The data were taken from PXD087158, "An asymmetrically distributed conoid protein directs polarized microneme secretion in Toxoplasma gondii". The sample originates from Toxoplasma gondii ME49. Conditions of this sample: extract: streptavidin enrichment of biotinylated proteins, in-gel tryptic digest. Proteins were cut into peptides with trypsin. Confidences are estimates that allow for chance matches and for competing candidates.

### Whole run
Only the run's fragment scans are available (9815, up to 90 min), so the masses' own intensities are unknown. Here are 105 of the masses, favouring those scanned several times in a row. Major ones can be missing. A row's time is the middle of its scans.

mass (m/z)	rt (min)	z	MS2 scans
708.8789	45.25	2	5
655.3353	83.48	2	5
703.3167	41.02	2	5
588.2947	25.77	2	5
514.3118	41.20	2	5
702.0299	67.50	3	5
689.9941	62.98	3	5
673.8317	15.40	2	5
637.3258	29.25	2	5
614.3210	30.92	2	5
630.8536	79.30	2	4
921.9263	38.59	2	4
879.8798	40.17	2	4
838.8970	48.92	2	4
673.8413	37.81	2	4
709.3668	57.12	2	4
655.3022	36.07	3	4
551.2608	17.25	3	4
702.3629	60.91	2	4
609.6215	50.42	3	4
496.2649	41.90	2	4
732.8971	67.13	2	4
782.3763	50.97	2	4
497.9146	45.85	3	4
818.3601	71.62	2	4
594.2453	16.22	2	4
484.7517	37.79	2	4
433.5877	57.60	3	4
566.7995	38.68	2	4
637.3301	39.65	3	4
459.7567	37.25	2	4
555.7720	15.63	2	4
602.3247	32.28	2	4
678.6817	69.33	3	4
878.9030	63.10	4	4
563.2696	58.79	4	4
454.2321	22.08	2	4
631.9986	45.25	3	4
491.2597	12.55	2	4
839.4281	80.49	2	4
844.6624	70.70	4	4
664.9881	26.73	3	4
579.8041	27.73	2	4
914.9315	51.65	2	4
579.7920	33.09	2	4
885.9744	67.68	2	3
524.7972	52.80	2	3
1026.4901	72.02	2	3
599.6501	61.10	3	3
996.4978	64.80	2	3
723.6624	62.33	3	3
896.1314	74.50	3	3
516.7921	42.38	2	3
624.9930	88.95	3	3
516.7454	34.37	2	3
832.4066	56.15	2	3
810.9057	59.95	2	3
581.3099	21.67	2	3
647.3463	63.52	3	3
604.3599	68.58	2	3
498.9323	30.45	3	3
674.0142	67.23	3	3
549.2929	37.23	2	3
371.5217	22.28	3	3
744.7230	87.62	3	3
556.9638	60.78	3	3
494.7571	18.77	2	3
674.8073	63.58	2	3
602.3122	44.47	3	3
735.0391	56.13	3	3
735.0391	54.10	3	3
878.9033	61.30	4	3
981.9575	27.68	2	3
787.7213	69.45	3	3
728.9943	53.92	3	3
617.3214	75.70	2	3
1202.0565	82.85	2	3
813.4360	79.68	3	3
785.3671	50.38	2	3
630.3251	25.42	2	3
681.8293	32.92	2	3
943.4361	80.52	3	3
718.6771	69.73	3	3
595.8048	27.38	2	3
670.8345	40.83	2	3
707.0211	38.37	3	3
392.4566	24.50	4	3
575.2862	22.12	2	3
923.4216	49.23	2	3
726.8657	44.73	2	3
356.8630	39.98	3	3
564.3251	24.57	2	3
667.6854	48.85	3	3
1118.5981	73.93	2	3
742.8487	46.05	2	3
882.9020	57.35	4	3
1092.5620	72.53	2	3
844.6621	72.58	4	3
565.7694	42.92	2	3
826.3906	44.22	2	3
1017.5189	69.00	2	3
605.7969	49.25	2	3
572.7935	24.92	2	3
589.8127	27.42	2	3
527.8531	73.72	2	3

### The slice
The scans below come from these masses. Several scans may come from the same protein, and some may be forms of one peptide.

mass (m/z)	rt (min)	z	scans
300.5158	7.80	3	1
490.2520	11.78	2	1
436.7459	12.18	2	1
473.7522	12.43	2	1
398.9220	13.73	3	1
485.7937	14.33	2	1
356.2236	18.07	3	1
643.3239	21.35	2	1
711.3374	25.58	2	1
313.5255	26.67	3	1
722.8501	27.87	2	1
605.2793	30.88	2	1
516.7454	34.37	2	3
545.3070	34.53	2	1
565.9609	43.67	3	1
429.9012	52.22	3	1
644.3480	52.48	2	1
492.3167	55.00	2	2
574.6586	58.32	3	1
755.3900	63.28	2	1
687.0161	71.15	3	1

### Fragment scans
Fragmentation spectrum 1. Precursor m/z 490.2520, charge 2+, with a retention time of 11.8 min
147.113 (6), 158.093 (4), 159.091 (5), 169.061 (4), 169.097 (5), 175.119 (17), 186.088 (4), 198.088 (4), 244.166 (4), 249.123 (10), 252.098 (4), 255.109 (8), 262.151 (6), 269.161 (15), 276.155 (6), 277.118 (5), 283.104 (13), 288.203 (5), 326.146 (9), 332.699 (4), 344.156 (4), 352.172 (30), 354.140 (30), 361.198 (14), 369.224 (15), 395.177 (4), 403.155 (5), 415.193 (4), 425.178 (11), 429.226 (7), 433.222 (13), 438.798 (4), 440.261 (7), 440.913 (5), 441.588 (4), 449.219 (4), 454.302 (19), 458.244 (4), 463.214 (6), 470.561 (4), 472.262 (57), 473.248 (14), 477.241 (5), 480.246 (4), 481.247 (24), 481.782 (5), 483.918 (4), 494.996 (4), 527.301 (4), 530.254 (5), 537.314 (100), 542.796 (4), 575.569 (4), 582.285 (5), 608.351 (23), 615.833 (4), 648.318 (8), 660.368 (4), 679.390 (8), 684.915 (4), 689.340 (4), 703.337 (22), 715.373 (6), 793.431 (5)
Candidate: EGGGAAPAPPR
Assignment confidence: almost certain, 99%
Source protein: Uncharacterized protein (TGME49_234230, S8EWV4)
Fragment annotation: {"175.12": "y(1)", "369.22": "y(3)", "440.26": "y(4)", "537.31": "y(5)", "269.16": "y(5) 2+", "608.35": "y(6)", "679.39": "y(7)", "793.43": "y(9)", "158.09": "y(1)-NH3", "169.06": "b(2)-H2O", "283.10": "b(4)-H2O", "354.14": "b(5)-H2O", "425.18": "b(6)-H2O", "481.25": "prec-H2O 2+", "169.10": "int. AP", "186.09": "int. GGA"}

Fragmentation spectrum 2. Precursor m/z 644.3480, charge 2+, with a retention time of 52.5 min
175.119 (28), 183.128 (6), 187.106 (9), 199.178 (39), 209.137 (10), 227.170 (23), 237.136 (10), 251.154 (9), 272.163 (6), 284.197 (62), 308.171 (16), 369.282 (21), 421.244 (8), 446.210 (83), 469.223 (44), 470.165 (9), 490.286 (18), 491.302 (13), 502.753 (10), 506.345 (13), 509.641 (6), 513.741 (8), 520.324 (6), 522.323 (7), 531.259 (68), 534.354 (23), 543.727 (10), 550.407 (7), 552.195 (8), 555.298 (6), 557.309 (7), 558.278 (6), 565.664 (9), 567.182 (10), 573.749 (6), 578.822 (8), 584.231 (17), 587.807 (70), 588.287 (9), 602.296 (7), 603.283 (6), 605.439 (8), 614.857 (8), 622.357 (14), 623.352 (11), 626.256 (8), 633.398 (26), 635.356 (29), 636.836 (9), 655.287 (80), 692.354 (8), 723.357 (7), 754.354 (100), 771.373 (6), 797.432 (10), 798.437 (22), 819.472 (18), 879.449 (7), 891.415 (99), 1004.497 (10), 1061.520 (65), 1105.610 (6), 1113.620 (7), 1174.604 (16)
Candidate: ILGLHVADYMR
Assignment confidence: almost certain, 99%
Source protein: Ribosomal protein RPL5 (RPL5, A0A125YYH8)
Fragment annotation: {"175.12": "y(1)", "469.22": "y(3)", "655.29": "y(5)", "754.35": "y(6)", "891.42": "y(7)", "446.21": "y(7) 2+", "1004.50": "y(8)", "502.75": "y(8) 2+", "1061.52": "y(9)", "531.26": "y(9) 2+", "1174.60": "y(10)", "587.81": "y(10) 2+", "284.20": "b(3)", "819.47": "b(8)", "199.18": "a(2)", "237.14": "int. HV", "308.17": "int. GLH"}

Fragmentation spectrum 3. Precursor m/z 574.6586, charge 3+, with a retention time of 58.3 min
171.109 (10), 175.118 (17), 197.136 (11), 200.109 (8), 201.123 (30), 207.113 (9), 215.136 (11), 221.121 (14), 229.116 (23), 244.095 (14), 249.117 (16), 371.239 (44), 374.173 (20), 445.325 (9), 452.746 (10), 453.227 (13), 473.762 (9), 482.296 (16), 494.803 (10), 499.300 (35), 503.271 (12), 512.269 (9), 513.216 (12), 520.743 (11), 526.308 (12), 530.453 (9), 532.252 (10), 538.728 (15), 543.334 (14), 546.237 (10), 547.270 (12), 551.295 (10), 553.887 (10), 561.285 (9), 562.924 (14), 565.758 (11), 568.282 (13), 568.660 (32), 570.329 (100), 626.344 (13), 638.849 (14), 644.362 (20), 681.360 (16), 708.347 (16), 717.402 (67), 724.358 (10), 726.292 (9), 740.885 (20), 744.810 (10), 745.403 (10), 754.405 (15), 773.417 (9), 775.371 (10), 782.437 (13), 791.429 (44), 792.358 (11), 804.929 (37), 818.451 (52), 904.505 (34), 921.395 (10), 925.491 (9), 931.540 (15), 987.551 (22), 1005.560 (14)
Candidate: KLATETFLTFAQPVR
Assignment confidence: almost certain, 99%
Source protein: Uncharacterized protein (TGME49_234230, S8EWV4)
Fragment annotation: {"175.12": "y(1)", "371.24": "y(3)", "499.30": "y(4)", "570.33": "y(5)", "717.40": "y(6)", "818.45": "y(7)", "931.54": "y(8)", "740.89": "y(13) 2+", "644.36": "b(6)", "791.43": "b(7)", "904.51": "b(8)", "1005.56": "b(9)", "626.34": "b(6)-H2O", "773.42": "b(7)-H2O", "987.55": "b(9)-H2O", "568.66": "prec-H2O 3+"}

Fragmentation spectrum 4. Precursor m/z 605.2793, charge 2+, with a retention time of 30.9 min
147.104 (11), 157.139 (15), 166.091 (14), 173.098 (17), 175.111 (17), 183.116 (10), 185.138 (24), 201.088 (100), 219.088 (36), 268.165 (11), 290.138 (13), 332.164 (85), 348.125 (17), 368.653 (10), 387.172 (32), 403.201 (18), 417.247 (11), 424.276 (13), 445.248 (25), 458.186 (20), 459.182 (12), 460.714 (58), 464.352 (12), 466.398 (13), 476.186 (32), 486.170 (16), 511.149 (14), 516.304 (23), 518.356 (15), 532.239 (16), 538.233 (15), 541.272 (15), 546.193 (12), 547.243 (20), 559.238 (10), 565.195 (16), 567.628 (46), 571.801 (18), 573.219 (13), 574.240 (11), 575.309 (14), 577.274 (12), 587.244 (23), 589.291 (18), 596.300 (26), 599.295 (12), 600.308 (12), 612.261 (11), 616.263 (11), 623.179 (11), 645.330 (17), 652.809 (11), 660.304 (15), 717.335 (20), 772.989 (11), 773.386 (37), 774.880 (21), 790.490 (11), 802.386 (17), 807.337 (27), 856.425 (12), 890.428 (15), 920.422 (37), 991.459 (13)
Candidate: IAM[Oxidation]IAEQM[Oxidation]AEA
Assignment confidence: almost certain, 99%
Source protein: Ribosomal protein RPL5 (RPL5, A0A125YYH8)
Fragment annotation: {"290.14": "y(3)", "332.16": "b(3)", "445.25": "b(4)", "645.33": "b(6)", "773.39": "b(7)", "920.42": "b(8)", "991.46": "b(9)", "201.09": "y(2)-H2O", "268.17": "b(3)-CH4SO", "856.43": "b(8)-CH4SO", "348.13": "int. M[Oxidation]AE", "403.20": "int. AM[Oxidation]IA"}

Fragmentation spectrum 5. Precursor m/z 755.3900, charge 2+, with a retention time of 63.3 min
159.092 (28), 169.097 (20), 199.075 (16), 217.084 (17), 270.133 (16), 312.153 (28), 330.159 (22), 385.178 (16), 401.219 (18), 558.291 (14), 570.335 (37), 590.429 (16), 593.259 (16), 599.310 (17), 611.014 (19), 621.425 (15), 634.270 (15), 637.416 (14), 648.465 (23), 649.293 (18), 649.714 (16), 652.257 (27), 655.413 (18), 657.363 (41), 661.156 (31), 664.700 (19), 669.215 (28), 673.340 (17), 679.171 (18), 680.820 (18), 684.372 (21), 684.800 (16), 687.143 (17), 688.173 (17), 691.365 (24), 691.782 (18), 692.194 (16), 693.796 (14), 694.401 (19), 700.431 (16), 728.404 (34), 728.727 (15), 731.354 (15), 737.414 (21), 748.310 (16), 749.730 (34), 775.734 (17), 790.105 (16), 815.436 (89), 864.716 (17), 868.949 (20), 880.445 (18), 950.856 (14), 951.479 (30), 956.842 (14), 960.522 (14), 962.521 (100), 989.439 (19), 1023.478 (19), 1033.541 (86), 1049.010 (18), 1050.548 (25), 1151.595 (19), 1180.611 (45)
Candidate: ESLFAFSASPGQLR
Assignment confidence: almost certain, 99%
Source protein: Uncharacterized protein (TGME49_234230, S8EWV4)
Fragment annotation: {"570.34": "y(5)", "657.36": "y(6)", "728.40": "y(7)", "815.44": "y(8)", "1033.54": "y(10)", "1180.61": "y(11)", "217.08": "b(2)", "312.15": "b(3)-H2O"}

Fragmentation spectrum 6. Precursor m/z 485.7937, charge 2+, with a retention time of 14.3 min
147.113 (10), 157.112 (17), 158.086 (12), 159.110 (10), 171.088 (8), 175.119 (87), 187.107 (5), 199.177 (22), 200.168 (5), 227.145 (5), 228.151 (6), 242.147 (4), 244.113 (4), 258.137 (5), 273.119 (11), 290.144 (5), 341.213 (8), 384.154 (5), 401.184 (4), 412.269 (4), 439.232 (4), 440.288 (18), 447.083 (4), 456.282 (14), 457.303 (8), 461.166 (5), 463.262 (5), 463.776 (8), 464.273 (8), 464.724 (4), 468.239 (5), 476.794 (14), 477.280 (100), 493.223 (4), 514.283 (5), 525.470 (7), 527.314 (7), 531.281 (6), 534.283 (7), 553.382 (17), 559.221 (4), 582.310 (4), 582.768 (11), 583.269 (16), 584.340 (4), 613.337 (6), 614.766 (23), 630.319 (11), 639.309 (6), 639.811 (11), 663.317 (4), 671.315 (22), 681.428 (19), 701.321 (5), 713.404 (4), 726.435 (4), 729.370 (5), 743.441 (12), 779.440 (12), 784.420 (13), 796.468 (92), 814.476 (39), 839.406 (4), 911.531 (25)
Candidate: RALVLQDR
Assignment confidence: almost certain, 99%
Source protein: Ribosomal protein RPL5 (RPL5, A0A125YYH8)
Fragment annotation: {"175.12": "y(1)", "290.14": "y(2)", "743.44": "y(6)", "814.48": "y(7)", "553.38": "b(5)", "796.47": "b(7)", "273.12": "y(2)-NH3", "613.34": "y(5)-NH3", "779.44": "b(7)-NH3", "477.28": "prec-NH3 2+", "242.15": "int. LQ"}

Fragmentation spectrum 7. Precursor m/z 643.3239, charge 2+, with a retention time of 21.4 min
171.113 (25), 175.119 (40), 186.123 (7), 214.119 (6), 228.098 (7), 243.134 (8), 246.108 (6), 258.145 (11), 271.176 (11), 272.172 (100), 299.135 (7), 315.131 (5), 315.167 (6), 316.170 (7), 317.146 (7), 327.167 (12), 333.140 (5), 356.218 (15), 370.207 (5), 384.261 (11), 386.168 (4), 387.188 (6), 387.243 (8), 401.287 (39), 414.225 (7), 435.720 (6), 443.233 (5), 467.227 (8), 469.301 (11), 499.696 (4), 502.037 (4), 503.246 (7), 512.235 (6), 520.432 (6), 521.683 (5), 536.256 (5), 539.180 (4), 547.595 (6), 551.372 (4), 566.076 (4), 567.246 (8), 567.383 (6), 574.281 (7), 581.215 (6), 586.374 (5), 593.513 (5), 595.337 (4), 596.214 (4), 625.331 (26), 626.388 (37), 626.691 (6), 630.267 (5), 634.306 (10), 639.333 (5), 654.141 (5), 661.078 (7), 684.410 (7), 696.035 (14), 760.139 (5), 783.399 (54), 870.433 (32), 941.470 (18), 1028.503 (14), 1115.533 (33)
Candidate: AVSSASPAEVDPR
Assignment confidence: almost certain, 99%
Source protein: Uncharacterized protein (TGME49_234230, S8EWV4)
Fragment annotation: {"175.12": "y(1)", "272.17": "y(2)", "783.40": "y(7)", "870.43": "y(8)", "435.72": "y(8) 2+", "941.47": "y(9)", "1028.50": "y(10)", "1115.53": "y(11)", "171.11": "b(2)", "258.15": "b(3)", "503.25": "b(6)", "327.17": "b(4)-H2O", "228.10": "int. SSA-H2O", "246.11": "int. SSA", "333.14": "int. SSAS", "512.24": "int. PAEVD"}

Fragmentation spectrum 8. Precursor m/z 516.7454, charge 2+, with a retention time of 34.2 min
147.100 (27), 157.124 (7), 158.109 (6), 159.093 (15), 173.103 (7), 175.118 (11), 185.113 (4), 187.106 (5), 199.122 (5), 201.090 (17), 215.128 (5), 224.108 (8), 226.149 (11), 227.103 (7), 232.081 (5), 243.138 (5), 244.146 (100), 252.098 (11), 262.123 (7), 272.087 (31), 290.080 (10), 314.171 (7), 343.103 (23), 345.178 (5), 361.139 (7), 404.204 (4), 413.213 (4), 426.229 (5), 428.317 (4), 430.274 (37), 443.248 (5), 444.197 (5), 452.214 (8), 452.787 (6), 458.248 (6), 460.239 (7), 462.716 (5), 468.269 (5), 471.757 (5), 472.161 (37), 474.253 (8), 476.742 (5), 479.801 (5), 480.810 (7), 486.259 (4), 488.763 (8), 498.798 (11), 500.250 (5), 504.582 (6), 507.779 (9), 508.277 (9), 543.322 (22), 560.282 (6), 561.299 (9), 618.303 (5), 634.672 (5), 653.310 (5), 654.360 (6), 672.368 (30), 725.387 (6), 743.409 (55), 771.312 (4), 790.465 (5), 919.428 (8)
Candidate: EC[Carbamidomethyl]AELWPK
Assignment confidence: highly likely, 90%
Source protein: Ribosomal protein RPL23 (RPL23, A0A125YJR7)
Fragment annotation: {"543.32": "y(4)", "672.37": "y(5)", "743.41": "y(6)", "290.08": "b(2)", "413.21": "y(3)-NH3", "654.36": "y(5)-H2O", "725.39": "y(6)-H2O", "343.10": "b(3)-H2O", "771.31": "b(6)-H2O", "314.17": "int. AEL", "500.25": "int. AELW", "159.09": "imm(W)"}

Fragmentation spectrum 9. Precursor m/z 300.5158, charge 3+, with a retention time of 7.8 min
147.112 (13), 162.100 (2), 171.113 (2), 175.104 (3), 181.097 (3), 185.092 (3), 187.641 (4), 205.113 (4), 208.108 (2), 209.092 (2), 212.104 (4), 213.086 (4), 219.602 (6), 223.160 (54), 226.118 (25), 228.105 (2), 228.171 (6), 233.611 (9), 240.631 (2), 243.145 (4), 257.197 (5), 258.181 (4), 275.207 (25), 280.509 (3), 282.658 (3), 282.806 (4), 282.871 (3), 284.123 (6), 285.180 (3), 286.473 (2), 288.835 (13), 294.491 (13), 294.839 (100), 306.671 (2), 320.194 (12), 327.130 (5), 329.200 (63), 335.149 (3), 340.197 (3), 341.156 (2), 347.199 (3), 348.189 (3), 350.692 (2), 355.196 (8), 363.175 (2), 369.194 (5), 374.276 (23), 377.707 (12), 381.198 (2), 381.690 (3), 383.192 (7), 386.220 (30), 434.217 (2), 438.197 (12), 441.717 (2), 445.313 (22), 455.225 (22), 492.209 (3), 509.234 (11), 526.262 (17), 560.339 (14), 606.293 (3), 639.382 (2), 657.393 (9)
Candidate: KNPDAVKK
Assignment confidence: almost certain, 99%
Source protein: Ribosomal protein RPL5 (RPL5, A0A125YYH8)
Fragment annotation: {"147.11": "y(1)", "275.21": "y(2)", "374.28": "y(3)", "187.64": "y(3) 2+", "445.31": "y(4)", "223.16": "y(4) 2+", "560.34": "y(5)", "657.39": "y(6)", "329.20": "y(6) 2+", "386.22": "y(7) 2+", "243.15": "b(2)", "340.20": "b(3)", "455.23": "b(4)", "526.26": "b(5)", "257.20": "y(2)-H2O", "258.18": "y(2)-NH3", "639.38": "y(6)-H2O", "320.19": "y(6)-H2O 2+", "377.71": "y(7)-NH3 2+", "226.12": "b(2)-NH3", "438.20": "b(4)-NH3", "219.60": "b(4)-NH3 2+", "509.23": "b(5)-NH3", "294.84": "prec-NH3 3+", "171.11": "int. AV", "185.09": "int. PD-CO", "212.10": "int. NP", "213.09": "int. PD", "228.17": "int. VK", "284.12": "int. PDA", "327.13": "int. NPD", "383.19": "int. PDAV"}

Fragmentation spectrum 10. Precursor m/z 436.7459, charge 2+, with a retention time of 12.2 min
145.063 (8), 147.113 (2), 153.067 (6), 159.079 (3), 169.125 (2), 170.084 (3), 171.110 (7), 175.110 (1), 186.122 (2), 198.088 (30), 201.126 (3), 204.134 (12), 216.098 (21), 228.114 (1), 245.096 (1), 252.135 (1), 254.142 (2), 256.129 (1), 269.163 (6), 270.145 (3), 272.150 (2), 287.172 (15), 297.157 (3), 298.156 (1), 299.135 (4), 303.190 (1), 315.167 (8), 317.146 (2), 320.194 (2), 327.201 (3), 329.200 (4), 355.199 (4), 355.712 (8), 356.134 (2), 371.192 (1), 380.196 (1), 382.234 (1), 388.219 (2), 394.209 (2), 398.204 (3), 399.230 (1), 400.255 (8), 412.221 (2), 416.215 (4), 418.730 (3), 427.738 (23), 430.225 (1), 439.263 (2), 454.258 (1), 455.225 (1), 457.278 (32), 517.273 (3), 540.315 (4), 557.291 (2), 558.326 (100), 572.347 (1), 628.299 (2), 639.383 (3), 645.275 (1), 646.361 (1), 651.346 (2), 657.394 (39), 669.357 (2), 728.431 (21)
Candidate: GSAVTGPVGK
Assignment confidence: almost certain, 99%
Source protein: Ribosomal protein RPL23 (RPL23, A0A125YJR7)
Fragment annotation: {"147.11": "y(1)", "204.13": "y(2)", "400.26": "y(4)", "457.28": "y(5)", "558.33": "y(6)", "657.39": "y(7)", "329.20": "y(7) 2+", "728.43": "y(8)", "145.06": "b(2)", "216.10": "b(3)", "315.17": "b(4)", "416.22": "b(5)", "669.36": "b(8)", "186.12": "y(2)-H2O", "540.32": "y(6)-H2O", "639.38": "y(7)-H2O", "320.19": "y(7)-H2O 2+", "355.71": "y(8)-H2O 2+", "399.23": "y(9)-H2O 2+", "198.09": "b(3)-H2O", "297.16": "b(4)-H2O", "398.20": "b(5)-H2O", "455.23": "b(6)-H2O", "651.35": "b(8)-H2O", "287.17": "a(4)", "388.22": "a(5)", "427.74": "prec-H2O 2+", "159.08": "int. SA", "256.13": "int. TGP", "355.20": "int. VTGP"}

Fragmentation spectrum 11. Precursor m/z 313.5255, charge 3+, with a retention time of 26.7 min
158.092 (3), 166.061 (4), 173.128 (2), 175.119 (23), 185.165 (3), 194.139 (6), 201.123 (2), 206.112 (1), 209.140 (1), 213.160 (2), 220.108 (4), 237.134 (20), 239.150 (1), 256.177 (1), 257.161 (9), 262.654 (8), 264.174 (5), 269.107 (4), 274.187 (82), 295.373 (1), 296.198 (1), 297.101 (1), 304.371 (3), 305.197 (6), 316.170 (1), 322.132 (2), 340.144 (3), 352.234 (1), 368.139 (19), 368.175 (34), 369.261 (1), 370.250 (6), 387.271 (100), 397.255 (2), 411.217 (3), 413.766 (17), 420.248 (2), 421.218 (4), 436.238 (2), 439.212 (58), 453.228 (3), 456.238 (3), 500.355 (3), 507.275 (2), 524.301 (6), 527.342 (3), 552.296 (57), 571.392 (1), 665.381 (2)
Candidate: VHMAIIVR
Assignment confidence: almost certain, 99%
Source protein: Ribosomal protein RPL23 (RPL23, A0A125YJR7)
Fragment annotation: {"175.12": "y(1)", "274.19": "y(2)", "387.27": "y(3)", "194.14": "y(3) 2+", "500.36": "y(4)", "571.39": "y(5)", "420.25": "y(7) 2+", "237.13": "b(2)", "368.18": "b(3)", "439.21": "b(4)", "220.11": "b(4) 2+", "552.30": "b(5)", "665.38": "b(6)", "158.09": "y(1)-NH3", "256.18": "y(2)-H2O", "257.16": "y(2)-NH3", "369.26": "y(3)-H2O", "209.14": "a(2)", "411.22": "a(4)", "524.30": "a(5)", "185.17": "int. IV-CO", "213.16": "int. IV", "269.11": "int. HM", "316.17": "int. MAI", "340.14": "int. HMA", "453.23": "int. HMAI"}

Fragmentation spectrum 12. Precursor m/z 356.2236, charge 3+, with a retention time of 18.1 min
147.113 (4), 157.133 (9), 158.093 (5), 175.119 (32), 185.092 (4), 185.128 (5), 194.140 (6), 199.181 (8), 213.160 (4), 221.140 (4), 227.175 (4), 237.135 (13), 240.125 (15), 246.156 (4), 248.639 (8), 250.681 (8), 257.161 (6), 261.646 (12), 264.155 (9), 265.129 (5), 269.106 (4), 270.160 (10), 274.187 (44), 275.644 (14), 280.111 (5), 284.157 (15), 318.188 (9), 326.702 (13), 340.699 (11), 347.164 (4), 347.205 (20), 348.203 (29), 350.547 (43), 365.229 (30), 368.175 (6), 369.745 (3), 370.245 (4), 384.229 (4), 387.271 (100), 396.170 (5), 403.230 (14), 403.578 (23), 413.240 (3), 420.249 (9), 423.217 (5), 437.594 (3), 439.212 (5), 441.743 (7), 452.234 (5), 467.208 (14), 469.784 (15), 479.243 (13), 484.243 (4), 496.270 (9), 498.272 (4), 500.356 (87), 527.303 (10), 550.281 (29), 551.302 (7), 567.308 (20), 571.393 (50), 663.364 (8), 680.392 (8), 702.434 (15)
Relative to scan 11, this peptide measures about 128.09 Da heavier. Recurring here: that scan's y(1), y(2), y(3), y(3) 2+, y(4), y(5) and y(7) 2+. Moved by the same mass, divided by the ion's charge: that scan's b(2) to 365.23 (b(3) here), b(3) to 496.27 (b(4) here), b(4) to 567.31 (b(5) here), b(4) 2+ to 284.16 (b(5) 2+ here), b(5) to 680.39 (b(6) here).
Candidate: KVHMAIIVR
Assignment confidence: almost certain, 99%
Source protein: Ribosomal protein RPL23 (RPL23, A0A125YJR7)
Fragment annotation: {"175.12": "y(1)", "274.19": "y(2)", "387.27": "y(3)", "194.14": "y(3) 2+", "500.36": "y(4)", "250.68": "y(4) 2+", "571.39": "y(5)", "702.43": "y(6)", "420.25": "y(7) 2+", "469.78": "y(8) 2+", "365.23": "b(3)", "496.27": "b(4)", "248.64": "b(4) 2+", "567.31": "b(5)", "284.16": "b(5) 2+", "680.39": "b(6)", "340.70": "b(6) 2+", "158.09": "y(1)-NH3", "257.16": "y(2)-NH3", "370.25": "y(3)-NH3", "348.20": "b(3)-NH3", "479.24": "b(4)-NH3", "240.13": "b(4)-NH3 2+", "550.28": "b(5)-NH3", "275.64": "b(5)-NH3 2+", "663.36": "b(6)-NH3", "350.55": "prec-NH3 3+", "157.13": "int. AI-CO", "185.13": "int. AI", "199.18": "int. II-CO", "213.16": "int. IV", "227.18": "int. II", "237.14": "int. VH", "269.11": "int. HM", "368.18": "int. VHM", "439.21": "int. VHMA"}

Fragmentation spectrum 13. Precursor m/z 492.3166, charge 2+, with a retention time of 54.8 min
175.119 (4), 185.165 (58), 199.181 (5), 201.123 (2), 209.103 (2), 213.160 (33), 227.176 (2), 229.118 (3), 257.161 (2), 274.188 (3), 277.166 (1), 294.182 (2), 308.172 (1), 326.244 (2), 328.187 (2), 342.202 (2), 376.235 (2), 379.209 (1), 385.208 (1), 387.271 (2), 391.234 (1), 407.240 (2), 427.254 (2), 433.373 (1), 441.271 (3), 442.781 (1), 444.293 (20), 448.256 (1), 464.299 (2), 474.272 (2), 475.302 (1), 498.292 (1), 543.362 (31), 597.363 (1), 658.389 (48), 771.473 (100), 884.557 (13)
Candidate: VLLDVGIVR
Assignment confidence: almost certain, 99%
Source protein: Ribosomal protein RPL5 (RPL5, A0A125YYH8)
Fragment annotation: {"175.12": "y(1)", "274.19": "y(2)", "387.27": "y(3)", "444.29": "y(4)", "543.36": "y(5)", "658.39": "y(6)", "771.47": "y(7)", "884.56": "y(8)", "442.78": "y(8) 2+", "213.16": "b(2)", "326.24": "b(3)", "441.27": "b(4)", "597.36": "b(6)", "257.16": "y(2)-NH3", "185.17": "a(2)", "199.18": "int. LL-CO", "201.12": "int. LD-CO", "227.18": "int. LL", "229.12": "int. LD", "328.19": "int. LDV", "342.20": "int. LLD", "385.21": "int. LDVG"}

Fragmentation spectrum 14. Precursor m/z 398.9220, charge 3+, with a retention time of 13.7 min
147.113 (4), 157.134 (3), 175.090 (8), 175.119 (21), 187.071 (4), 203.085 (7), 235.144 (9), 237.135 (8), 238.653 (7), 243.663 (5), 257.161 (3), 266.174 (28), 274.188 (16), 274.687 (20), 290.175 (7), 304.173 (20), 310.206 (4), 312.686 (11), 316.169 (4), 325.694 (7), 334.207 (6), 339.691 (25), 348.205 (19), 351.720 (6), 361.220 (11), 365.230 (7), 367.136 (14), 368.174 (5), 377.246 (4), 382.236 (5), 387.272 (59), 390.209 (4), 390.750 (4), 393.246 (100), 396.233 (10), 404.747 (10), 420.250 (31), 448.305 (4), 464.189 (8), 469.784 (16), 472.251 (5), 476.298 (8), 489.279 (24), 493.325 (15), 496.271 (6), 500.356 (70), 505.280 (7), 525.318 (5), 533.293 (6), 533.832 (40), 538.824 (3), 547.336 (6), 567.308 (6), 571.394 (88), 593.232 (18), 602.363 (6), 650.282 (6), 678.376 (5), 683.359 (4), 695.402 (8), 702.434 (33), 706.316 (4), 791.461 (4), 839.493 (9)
Compared with scan 12, this peptide measures about 128.10 Da heavier. Shared peaks include scan 12's y(1), y(2), y(3), y(4), y(5), y(6), y(7) 2+ and y(8) 2+. Moved by the same mass, divided by the ion's charge: that scan's b(3) to 493.33 (b(4) here), b(4) 2+ to 312.69 (b(5) 2+ here), b(5) to 695.40 (b(6) here), b(5) 2+ to 348.21 (b(6) 2+ here), b(6) 2+ to 404.75 (b(7) 2+ here).
Candidate: KKVHMAIIVR
Assignment confidence: almost certain, 99%
Source protein: Ribosomal protein RPL23 (RPL23, A0A125YJR7)
Fragment annotation: {"175.12": "y(1)", "274.19": "y(2)", "387.27": "y(3)", "500.36": "y(4)", "571.39": "y(5)", "702.43": "y(6)", "351.72": "y(6) 2+", "839.49": "y(7)", "420.25": "y(7) 2+", "469.78": "y(8) 2+", "533.83": "y(9) 2+", "493.33": "b(4)", "312.69": "b(5) 2+", "695.40": "b(6)", "348.21": "b(6) 2+", "404.75": "b(7) 2+", "257.16": "y(2)-NH3", "525.32": "y(9)-NH3 2+", "476.30": "b(4)-NH3", "238.65": "b(4)-NH3 2+", "304.17": "b(5)-NH3 2+", "678.38": "b(6)-NH3", "339.69": "b(6)-NH3 2+", "791.46": "b(7)-NH3", "396.23": "b(7)-NH3 2+", "393.25": "prec-NH3 3+", "175.09": "int. MA-CO", "203.09": "int. MA", "237.14": "int. VH", "316.17": "int. MAI", "365.23": "int. KVH", "368.17": "int. VHM", "496.27": "int. KVHM"}

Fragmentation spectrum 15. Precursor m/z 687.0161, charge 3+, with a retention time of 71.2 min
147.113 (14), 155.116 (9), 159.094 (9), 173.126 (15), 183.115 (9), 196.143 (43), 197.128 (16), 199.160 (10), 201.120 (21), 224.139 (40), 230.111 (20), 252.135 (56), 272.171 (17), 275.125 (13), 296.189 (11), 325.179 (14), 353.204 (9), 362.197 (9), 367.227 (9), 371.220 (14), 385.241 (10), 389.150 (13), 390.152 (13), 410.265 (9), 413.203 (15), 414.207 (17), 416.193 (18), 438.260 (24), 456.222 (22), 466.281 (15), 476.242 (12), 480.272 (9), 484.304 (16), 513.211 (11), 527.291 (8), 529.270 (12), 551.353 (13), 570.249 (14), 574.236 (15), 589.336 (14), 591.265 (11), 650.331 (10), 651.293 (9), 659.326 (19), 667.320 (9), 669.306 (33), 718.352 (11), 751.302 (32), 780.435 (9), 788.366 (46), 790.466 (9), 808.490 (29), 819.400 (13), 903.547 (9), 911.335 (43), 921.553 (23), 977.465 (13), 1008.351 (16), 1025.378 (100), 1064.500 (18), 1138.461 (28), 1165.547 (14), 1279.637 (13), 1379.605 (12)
Candidate: VTLGLPVGALINC[Carbamidomethyl]C[Carbamidomethyl]DNSGAK
Assignment confidence: almost certain, 99%
Source protein: Ribosomal protein RPL23 (RPL23, A0A125YJR7)
Fragment annotation: {"147.11": "y(1)", "362.20": "y(4)", "476.24": "y(5)", "591.27": "y(6)", "751.30": "y(7)", "911.34": "y(8)", "1025.38": "y(9)", "1138.46": "y(10)", "1379.61": "y(13)", "788.37": "y(15) 2+", "201.12": "b(2)", "484.30": "b(5)", "808.49": "b(9)", "230.11": "y(5)-NH3 2+", "574.24": "y(6)-NH3", "1008.35": "y(9)-NH3", "183.12": "b(2)-H2O", "173.13": "a(2)", "385.24": "int. TLGL", "551.35": "int. PVGALI"}

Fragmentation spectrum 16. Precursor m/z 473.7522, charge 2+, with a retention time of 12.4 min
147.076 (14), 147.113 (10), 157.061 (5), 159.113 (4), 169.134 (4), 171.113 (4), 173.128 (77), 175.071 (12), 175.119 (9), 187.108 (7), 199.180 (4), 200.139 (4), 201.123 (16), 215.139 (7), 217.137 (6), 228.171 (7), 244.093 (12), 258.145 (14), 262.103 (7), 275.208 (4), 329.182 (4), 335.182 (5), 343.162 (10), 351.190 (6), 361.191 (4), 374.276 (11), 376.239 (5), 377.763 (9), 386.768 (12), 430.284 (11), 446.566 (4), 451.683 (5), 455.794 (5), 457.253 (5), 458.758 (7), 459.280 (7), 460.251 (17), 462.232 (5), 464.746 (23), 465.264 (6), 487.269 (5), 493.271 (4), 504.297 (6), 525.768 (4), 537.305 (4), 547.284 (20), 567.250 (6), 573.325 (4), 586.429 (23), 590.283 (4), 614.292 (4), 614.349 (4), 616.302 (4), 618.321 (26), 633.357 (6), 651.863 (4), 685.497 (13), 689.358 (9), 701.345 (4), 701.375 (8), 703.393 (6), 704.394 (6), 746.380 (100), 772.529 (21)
Candidate: SLGAASPTSR
Assignment confidence: almost certain, 99%
Source protein: Uncharacterized protein (TGME49_234230, S8EWV4)
Fragment annotation: {"175.12": "y(1)", "460.25": "y(4)", "547.28": "y(5)", "618.32": "y(6)", "689.36": "y(7)", "746.38": "y(8)", "201.12": "b(2)", "258.15": "b(3)", "329.18": "b(4)", "173.13": "a(2)", "464.75": "prec-H2O 2+", "171.11": "int. LG"}
Another precursor seems to contribute: SSSVIVVKK, charge 2, m/z 473.80; its peaks: y(1) 147.11, b(2) 175.07, b(3) 262.10, y(2) 275.21, y(3) 374.28, b(6) 573.33, y(5) 586.43, y(6) 685.50, y(7) 772.53

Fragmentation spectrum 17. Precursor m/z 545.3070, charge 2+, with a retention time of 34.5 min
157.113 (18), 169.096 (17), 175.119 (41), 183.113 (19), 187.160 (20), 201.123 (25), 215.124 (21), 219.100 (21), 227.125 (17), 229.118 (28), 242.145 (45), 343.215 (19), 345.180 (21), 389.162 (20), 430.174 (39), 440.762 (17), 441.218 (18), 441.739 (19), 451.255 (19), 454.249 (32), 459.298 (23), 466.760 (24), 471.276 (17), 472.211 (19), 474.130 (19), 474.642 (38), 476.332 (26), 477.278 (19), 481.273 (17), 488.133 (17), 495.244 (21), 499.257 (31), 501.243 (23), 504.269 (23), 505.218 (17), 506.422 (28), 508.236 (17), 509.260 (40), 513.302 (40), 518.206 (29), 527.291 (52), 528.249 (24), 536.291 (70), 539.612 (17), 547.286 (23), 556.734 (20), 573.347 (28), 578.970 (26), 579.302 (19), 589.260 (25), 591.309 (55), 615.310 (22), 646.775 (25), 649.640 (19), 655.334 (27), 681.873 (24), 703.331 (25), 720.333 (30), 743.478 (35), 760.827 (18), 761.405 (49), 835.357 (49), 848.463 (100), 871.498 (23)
Candidate: LQSGIFTPAR
Assignment confidence: more likely than not, 80%
Source protein: E3 UFM1-protein ligase 1-like N-terminal domain-containing protein (TGME49_222360, S8GU11), if the peptide is right
Fragment annotation: {"175.12": "y(1)", "343.22": "y(3)", "848.46": "y(8)", "242.15": "b(2)", "481.27": "b(5)-H2O", "536.29": "prec-H2O 2+"}

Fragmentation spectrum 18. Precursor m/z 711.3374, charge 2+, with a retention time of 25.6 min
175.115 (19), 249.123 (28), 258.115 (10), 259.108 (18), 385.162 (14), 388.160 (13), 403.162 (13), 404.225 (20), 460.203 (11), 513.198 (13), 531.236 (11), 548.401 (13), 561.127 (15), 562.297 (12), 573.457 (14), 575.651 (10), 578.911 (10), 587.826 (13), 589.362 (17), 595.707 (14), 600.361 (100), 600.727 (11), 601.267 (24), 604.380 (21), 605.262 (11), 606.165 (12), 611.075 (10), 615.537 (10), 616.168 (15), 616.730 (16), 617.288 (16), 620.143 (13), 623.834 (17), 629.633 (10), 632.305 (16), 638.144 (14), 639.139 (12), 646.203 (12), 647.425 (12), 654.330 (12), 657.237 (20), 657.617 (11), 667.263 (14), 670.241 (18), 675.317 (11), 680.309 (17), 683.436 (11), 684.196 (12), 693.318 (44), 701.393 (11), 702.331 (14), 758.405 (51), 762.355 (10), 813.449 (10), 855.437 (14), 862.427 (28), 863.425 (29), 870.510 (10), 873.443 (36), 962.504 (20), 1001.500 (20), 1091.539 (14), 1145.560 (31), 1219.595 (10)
Candidate: EFGSQDGTPVGTAR
Assignment confidence: highly likely, 90%
Source protein: Uncharacterized protein (TGME49_234230, S8EWV4)
Fragment annotation: {"404.23": "y(4)", "701.39": "y(7)", "873.44": "y(9)", "1001.50": "y(10)", "1145.56": "y(12)", "855.44": "y(9)-H2O", "259.11": "b(2)-H2O", "403.16": "b(4)-H2O", "249.12": "a(2)", "702.33": "prec-H2O 2+"}

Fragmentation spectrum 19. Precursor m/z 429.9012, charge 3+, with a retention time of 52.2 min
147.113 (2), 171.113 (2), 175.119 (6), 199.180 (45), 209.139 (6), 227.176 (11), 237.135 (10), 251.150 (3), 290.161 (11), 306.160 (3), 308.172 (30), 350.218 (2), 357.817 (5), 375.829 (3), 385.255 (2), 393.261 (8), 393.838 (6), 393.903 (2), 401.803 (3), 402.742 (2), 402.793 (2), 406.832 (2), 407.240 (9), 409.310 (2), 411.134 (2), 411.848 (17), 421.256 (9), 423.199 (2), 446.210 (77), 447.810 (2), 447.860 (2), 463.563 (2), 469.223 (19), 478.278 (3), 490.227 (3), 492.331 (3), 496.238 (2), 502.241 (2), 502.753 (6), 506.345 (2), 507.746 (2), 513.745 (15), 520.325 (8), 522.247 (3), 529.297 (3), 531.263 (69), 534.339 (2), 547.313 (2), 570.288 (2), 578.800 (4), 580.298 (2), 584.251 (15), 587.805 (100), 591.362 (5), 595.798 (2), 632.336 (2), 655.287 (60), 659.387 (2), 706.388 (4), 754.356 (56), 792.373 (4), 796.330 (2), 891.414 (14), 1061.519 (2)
The same neutral mass as scan 2, in a different charge state and at about the same time. Recurring here: that scan's y(5), y(6), y(7), y(7) 2+, y(8) 2+, y(9), y(9) 2+ and y(10) 2+.
Candidate: ILGLHVADYMR
Assignment confidence: almost certain, 99%
Source protein: Ribosomal protein RPL5 (RPL5, A0A125YYH8)
Fragment annotation: {"175.12": "y(1)", "306.16": "y(2)", "469.22": "y(3)", "584.25": "y(4)", "655.29": "y(5)", "754.36": "y(6)", "891.41": "y(7)", "446.21": "y(7) 2+", "502.75": "y(8) 2+", "1061.52": "y(9)", "531.26": "y(9) 2+", "587.81": "y(10) 2+", "227.18": "b(2)", "534.34": "b(5)", "578.80": "y(10)-H2O 2+", "199.18": "a(2)", "506.35": "a(5)", "171.11": "int. LG", "209.14": "int. HV-CO", "237.14": "int. HV", "251.15": "int. LH", "308.17": "int. GLH", "350.22": "int. LHV", "407.24": "int. GLHV", "421.26": "int. LGLH", "423.20": "int. HVAD"}

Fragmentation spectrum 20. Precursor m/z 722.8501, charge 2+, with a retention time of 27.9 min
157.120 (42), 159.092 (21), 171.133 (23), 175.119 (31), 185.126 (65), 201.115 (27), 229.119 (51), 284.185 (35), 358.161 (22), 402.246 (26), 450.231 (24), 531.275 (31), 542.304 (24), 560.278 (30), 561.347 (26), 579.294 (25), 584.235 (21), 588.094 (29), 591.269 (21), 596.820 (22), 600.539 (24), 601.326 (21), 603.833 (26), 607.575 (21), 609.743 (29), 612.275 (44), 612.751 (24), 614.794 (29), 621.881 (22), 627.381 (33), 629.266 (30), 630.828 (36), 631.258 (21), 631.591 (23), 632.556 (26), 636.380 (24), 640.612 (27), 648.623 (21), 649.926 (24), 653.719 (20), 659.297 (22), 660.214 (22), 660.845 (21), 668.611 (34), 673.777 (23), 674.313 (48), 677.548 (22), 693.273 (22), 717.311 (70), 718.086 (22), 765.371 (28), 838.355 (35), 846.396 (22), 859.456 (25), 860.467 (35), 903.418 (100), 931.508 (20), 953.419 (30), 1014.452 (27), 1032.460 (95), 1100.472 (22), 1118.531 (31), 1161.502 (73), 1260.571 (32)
Candidate: ALVEEGEGEEGAVR
Assignment confidence: almost certain, 99%
Source protein: Uncharacterized protein (TGME49_234230, S8EWV4)
Fragment annotation: {"175.12": "y(1)", "402.25": "y(4)", "846.40": "y(8)", "903.42": "y(9)", "1032.46": "y(10)", "1161.50": "y(11)", "1260.57": "y(12)", "185.13": "b(2)", "1100.47": "b(11)", "1014.45": "y(10)-H2O", "358.16": "int. VEE"}

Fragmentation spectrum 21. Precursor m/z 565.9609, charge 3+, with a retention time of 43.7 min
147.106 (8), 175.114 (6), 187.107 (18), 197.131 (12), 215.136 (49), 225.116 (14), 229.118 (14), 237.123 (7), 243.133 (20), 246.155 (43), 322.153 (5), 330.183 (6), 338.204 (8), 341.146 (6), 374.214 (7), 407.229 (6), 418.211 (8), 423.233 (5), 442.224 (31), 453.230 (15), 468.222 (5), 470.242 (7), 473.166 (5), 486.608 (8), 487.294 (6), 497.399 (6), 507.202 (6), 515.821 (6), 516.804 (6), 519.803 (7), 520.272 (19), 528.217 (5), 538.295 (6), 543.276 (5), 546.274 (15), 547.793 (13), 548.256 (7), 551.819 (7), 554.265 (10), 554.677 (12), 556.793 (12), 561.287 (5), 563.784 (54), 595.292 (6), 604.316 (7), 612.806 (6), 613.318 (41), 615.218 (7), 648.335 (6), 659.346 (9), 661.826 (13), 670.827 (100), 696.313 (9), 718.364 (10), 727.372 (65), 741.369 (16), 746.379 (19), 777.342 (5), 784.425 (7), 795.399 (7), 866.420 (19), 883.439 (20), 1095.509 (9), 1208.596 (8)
Candidate: ELLDVSGVHSIQGDAR
Assignment confidence: almost certain, 99%
Source protein: Uncharacterized protein (TGME49_234230, S8EWV4)
Fragment annotation: {"246.16": "y(2)", "418.21": "y(4)", "546.27": "y(5)", "659.35": "y(6)", "330.18": "y(6) 2+", "746.38": "y(7)", "883.44": "y(8)", "442.22": "y(8) 2+", "520.27": "y(10) 2+", "563.78": "y(11) 2+", "613.32": "y(12) 2+", "670.83": "y(13) 2+", "727.37": "y(14) 2+", "243.13": "b(2)", "866.42": "y(8)-NH3", "1208.60": "y(12)-NH3", "604.32": "y(12)-H2O 2+", "661.83": "y(13)-H2O 2+", "718.36": "y(14)-H2O 2+", "338.20": "b(3)-H2O", "453.23": "b(4)-H2O", "215.14": "a(2)", "187.11": "int. VS", "229.12": "int. LD"}

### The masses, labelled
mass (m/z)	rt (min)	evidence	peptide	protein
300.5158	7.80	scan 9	KNPDAVKK	RPL5
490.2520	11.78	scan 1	EGGGAAPAPPR	Uncharacterized protein (S8EWV4)
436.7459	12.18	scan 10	GSAVTGPVGK	RPL23
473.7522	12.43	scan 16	SLGAASPTSR	Uncharacterized protein (S8EWV4)
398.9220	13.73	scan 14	KKVHMAIIVR	RPL23
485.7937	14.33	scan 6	RALVLQDR	RPL5
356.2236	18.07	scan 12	KVHMAIIVR	RPL23
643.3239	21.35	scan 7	AVSSASPAEVDPR	Uncharacterized protein (S8EWV4)
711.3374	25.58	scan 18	EFGSQDGTPVGTAR	Uncharacterized protein (S8EWV4)
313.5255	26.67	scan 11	VHMAIIVR	RPL23
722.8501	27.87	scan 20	ALVEEGEGEEGAVR	Uncharacterized protein (S8EWV4)
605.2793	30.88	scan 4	IAM[Oxidation]IAEQM[Oxidation]AEA	RPL5
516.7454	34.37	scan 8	EC[Carbamidomethyl]AELWPK	RPL23
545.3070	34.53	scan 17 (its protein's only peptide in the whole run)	LQSGIFTPAR (uncertain)	E3 UFM1-protein ligase 1-like N-terminal domain-containing protein (S8GU11), if the peptide is right (rests on one peptide)
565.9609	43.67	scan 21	ELLDVSGVHSIQGDAR	Uncharacterized protein (S8EWV4)
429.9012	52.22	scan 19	ILGLHVADYMR	RPL5
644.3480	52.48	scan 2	ILGLHVADYMR	RPL5
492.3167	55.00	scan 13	VLLDVGIVR	RPL5
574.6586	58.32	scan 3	KLATETFLTFAQPVR	Uncharacterized protein (S8EWV4)
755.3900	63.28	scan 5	ESLFAFSASPGQLR	Uncharacterized protein (S8EWV4)
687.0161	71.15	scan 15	VTLGLPVGALINC[Carbamidomethyl]C[Carbamidomethyl]DNSGAK	RPL23

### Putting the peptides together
- Scans 1, 3, 5, 7, 16, 18, 20 and 21: 8 peptides of Uncharacterized protein (TGME49_234230, S8EWV4). These scans cover residues 469-482, 553-567, 714-727, 1012-1027, 1036-1046, 1363-1375, 1815-1824 and 3082-3095 of its 4628 residues.
- Scans 2, 4, 6, 9, 13 and 19: 5 peptides of Ribosomal protein RPL5 (RPL5, A0A125YYH8). These scans cover residues 34-41, 143-151, 202-212, 252-259 and 300-310 of its 310 residues.
- Scans 8, 10, 11, 12, 14 and 15: 6 peptides of Ribosomal protein RPL23 (RPL23, A0A125YJR7). These scans cover residues 15-34, 73-82 and 113-130 of its 139 residues.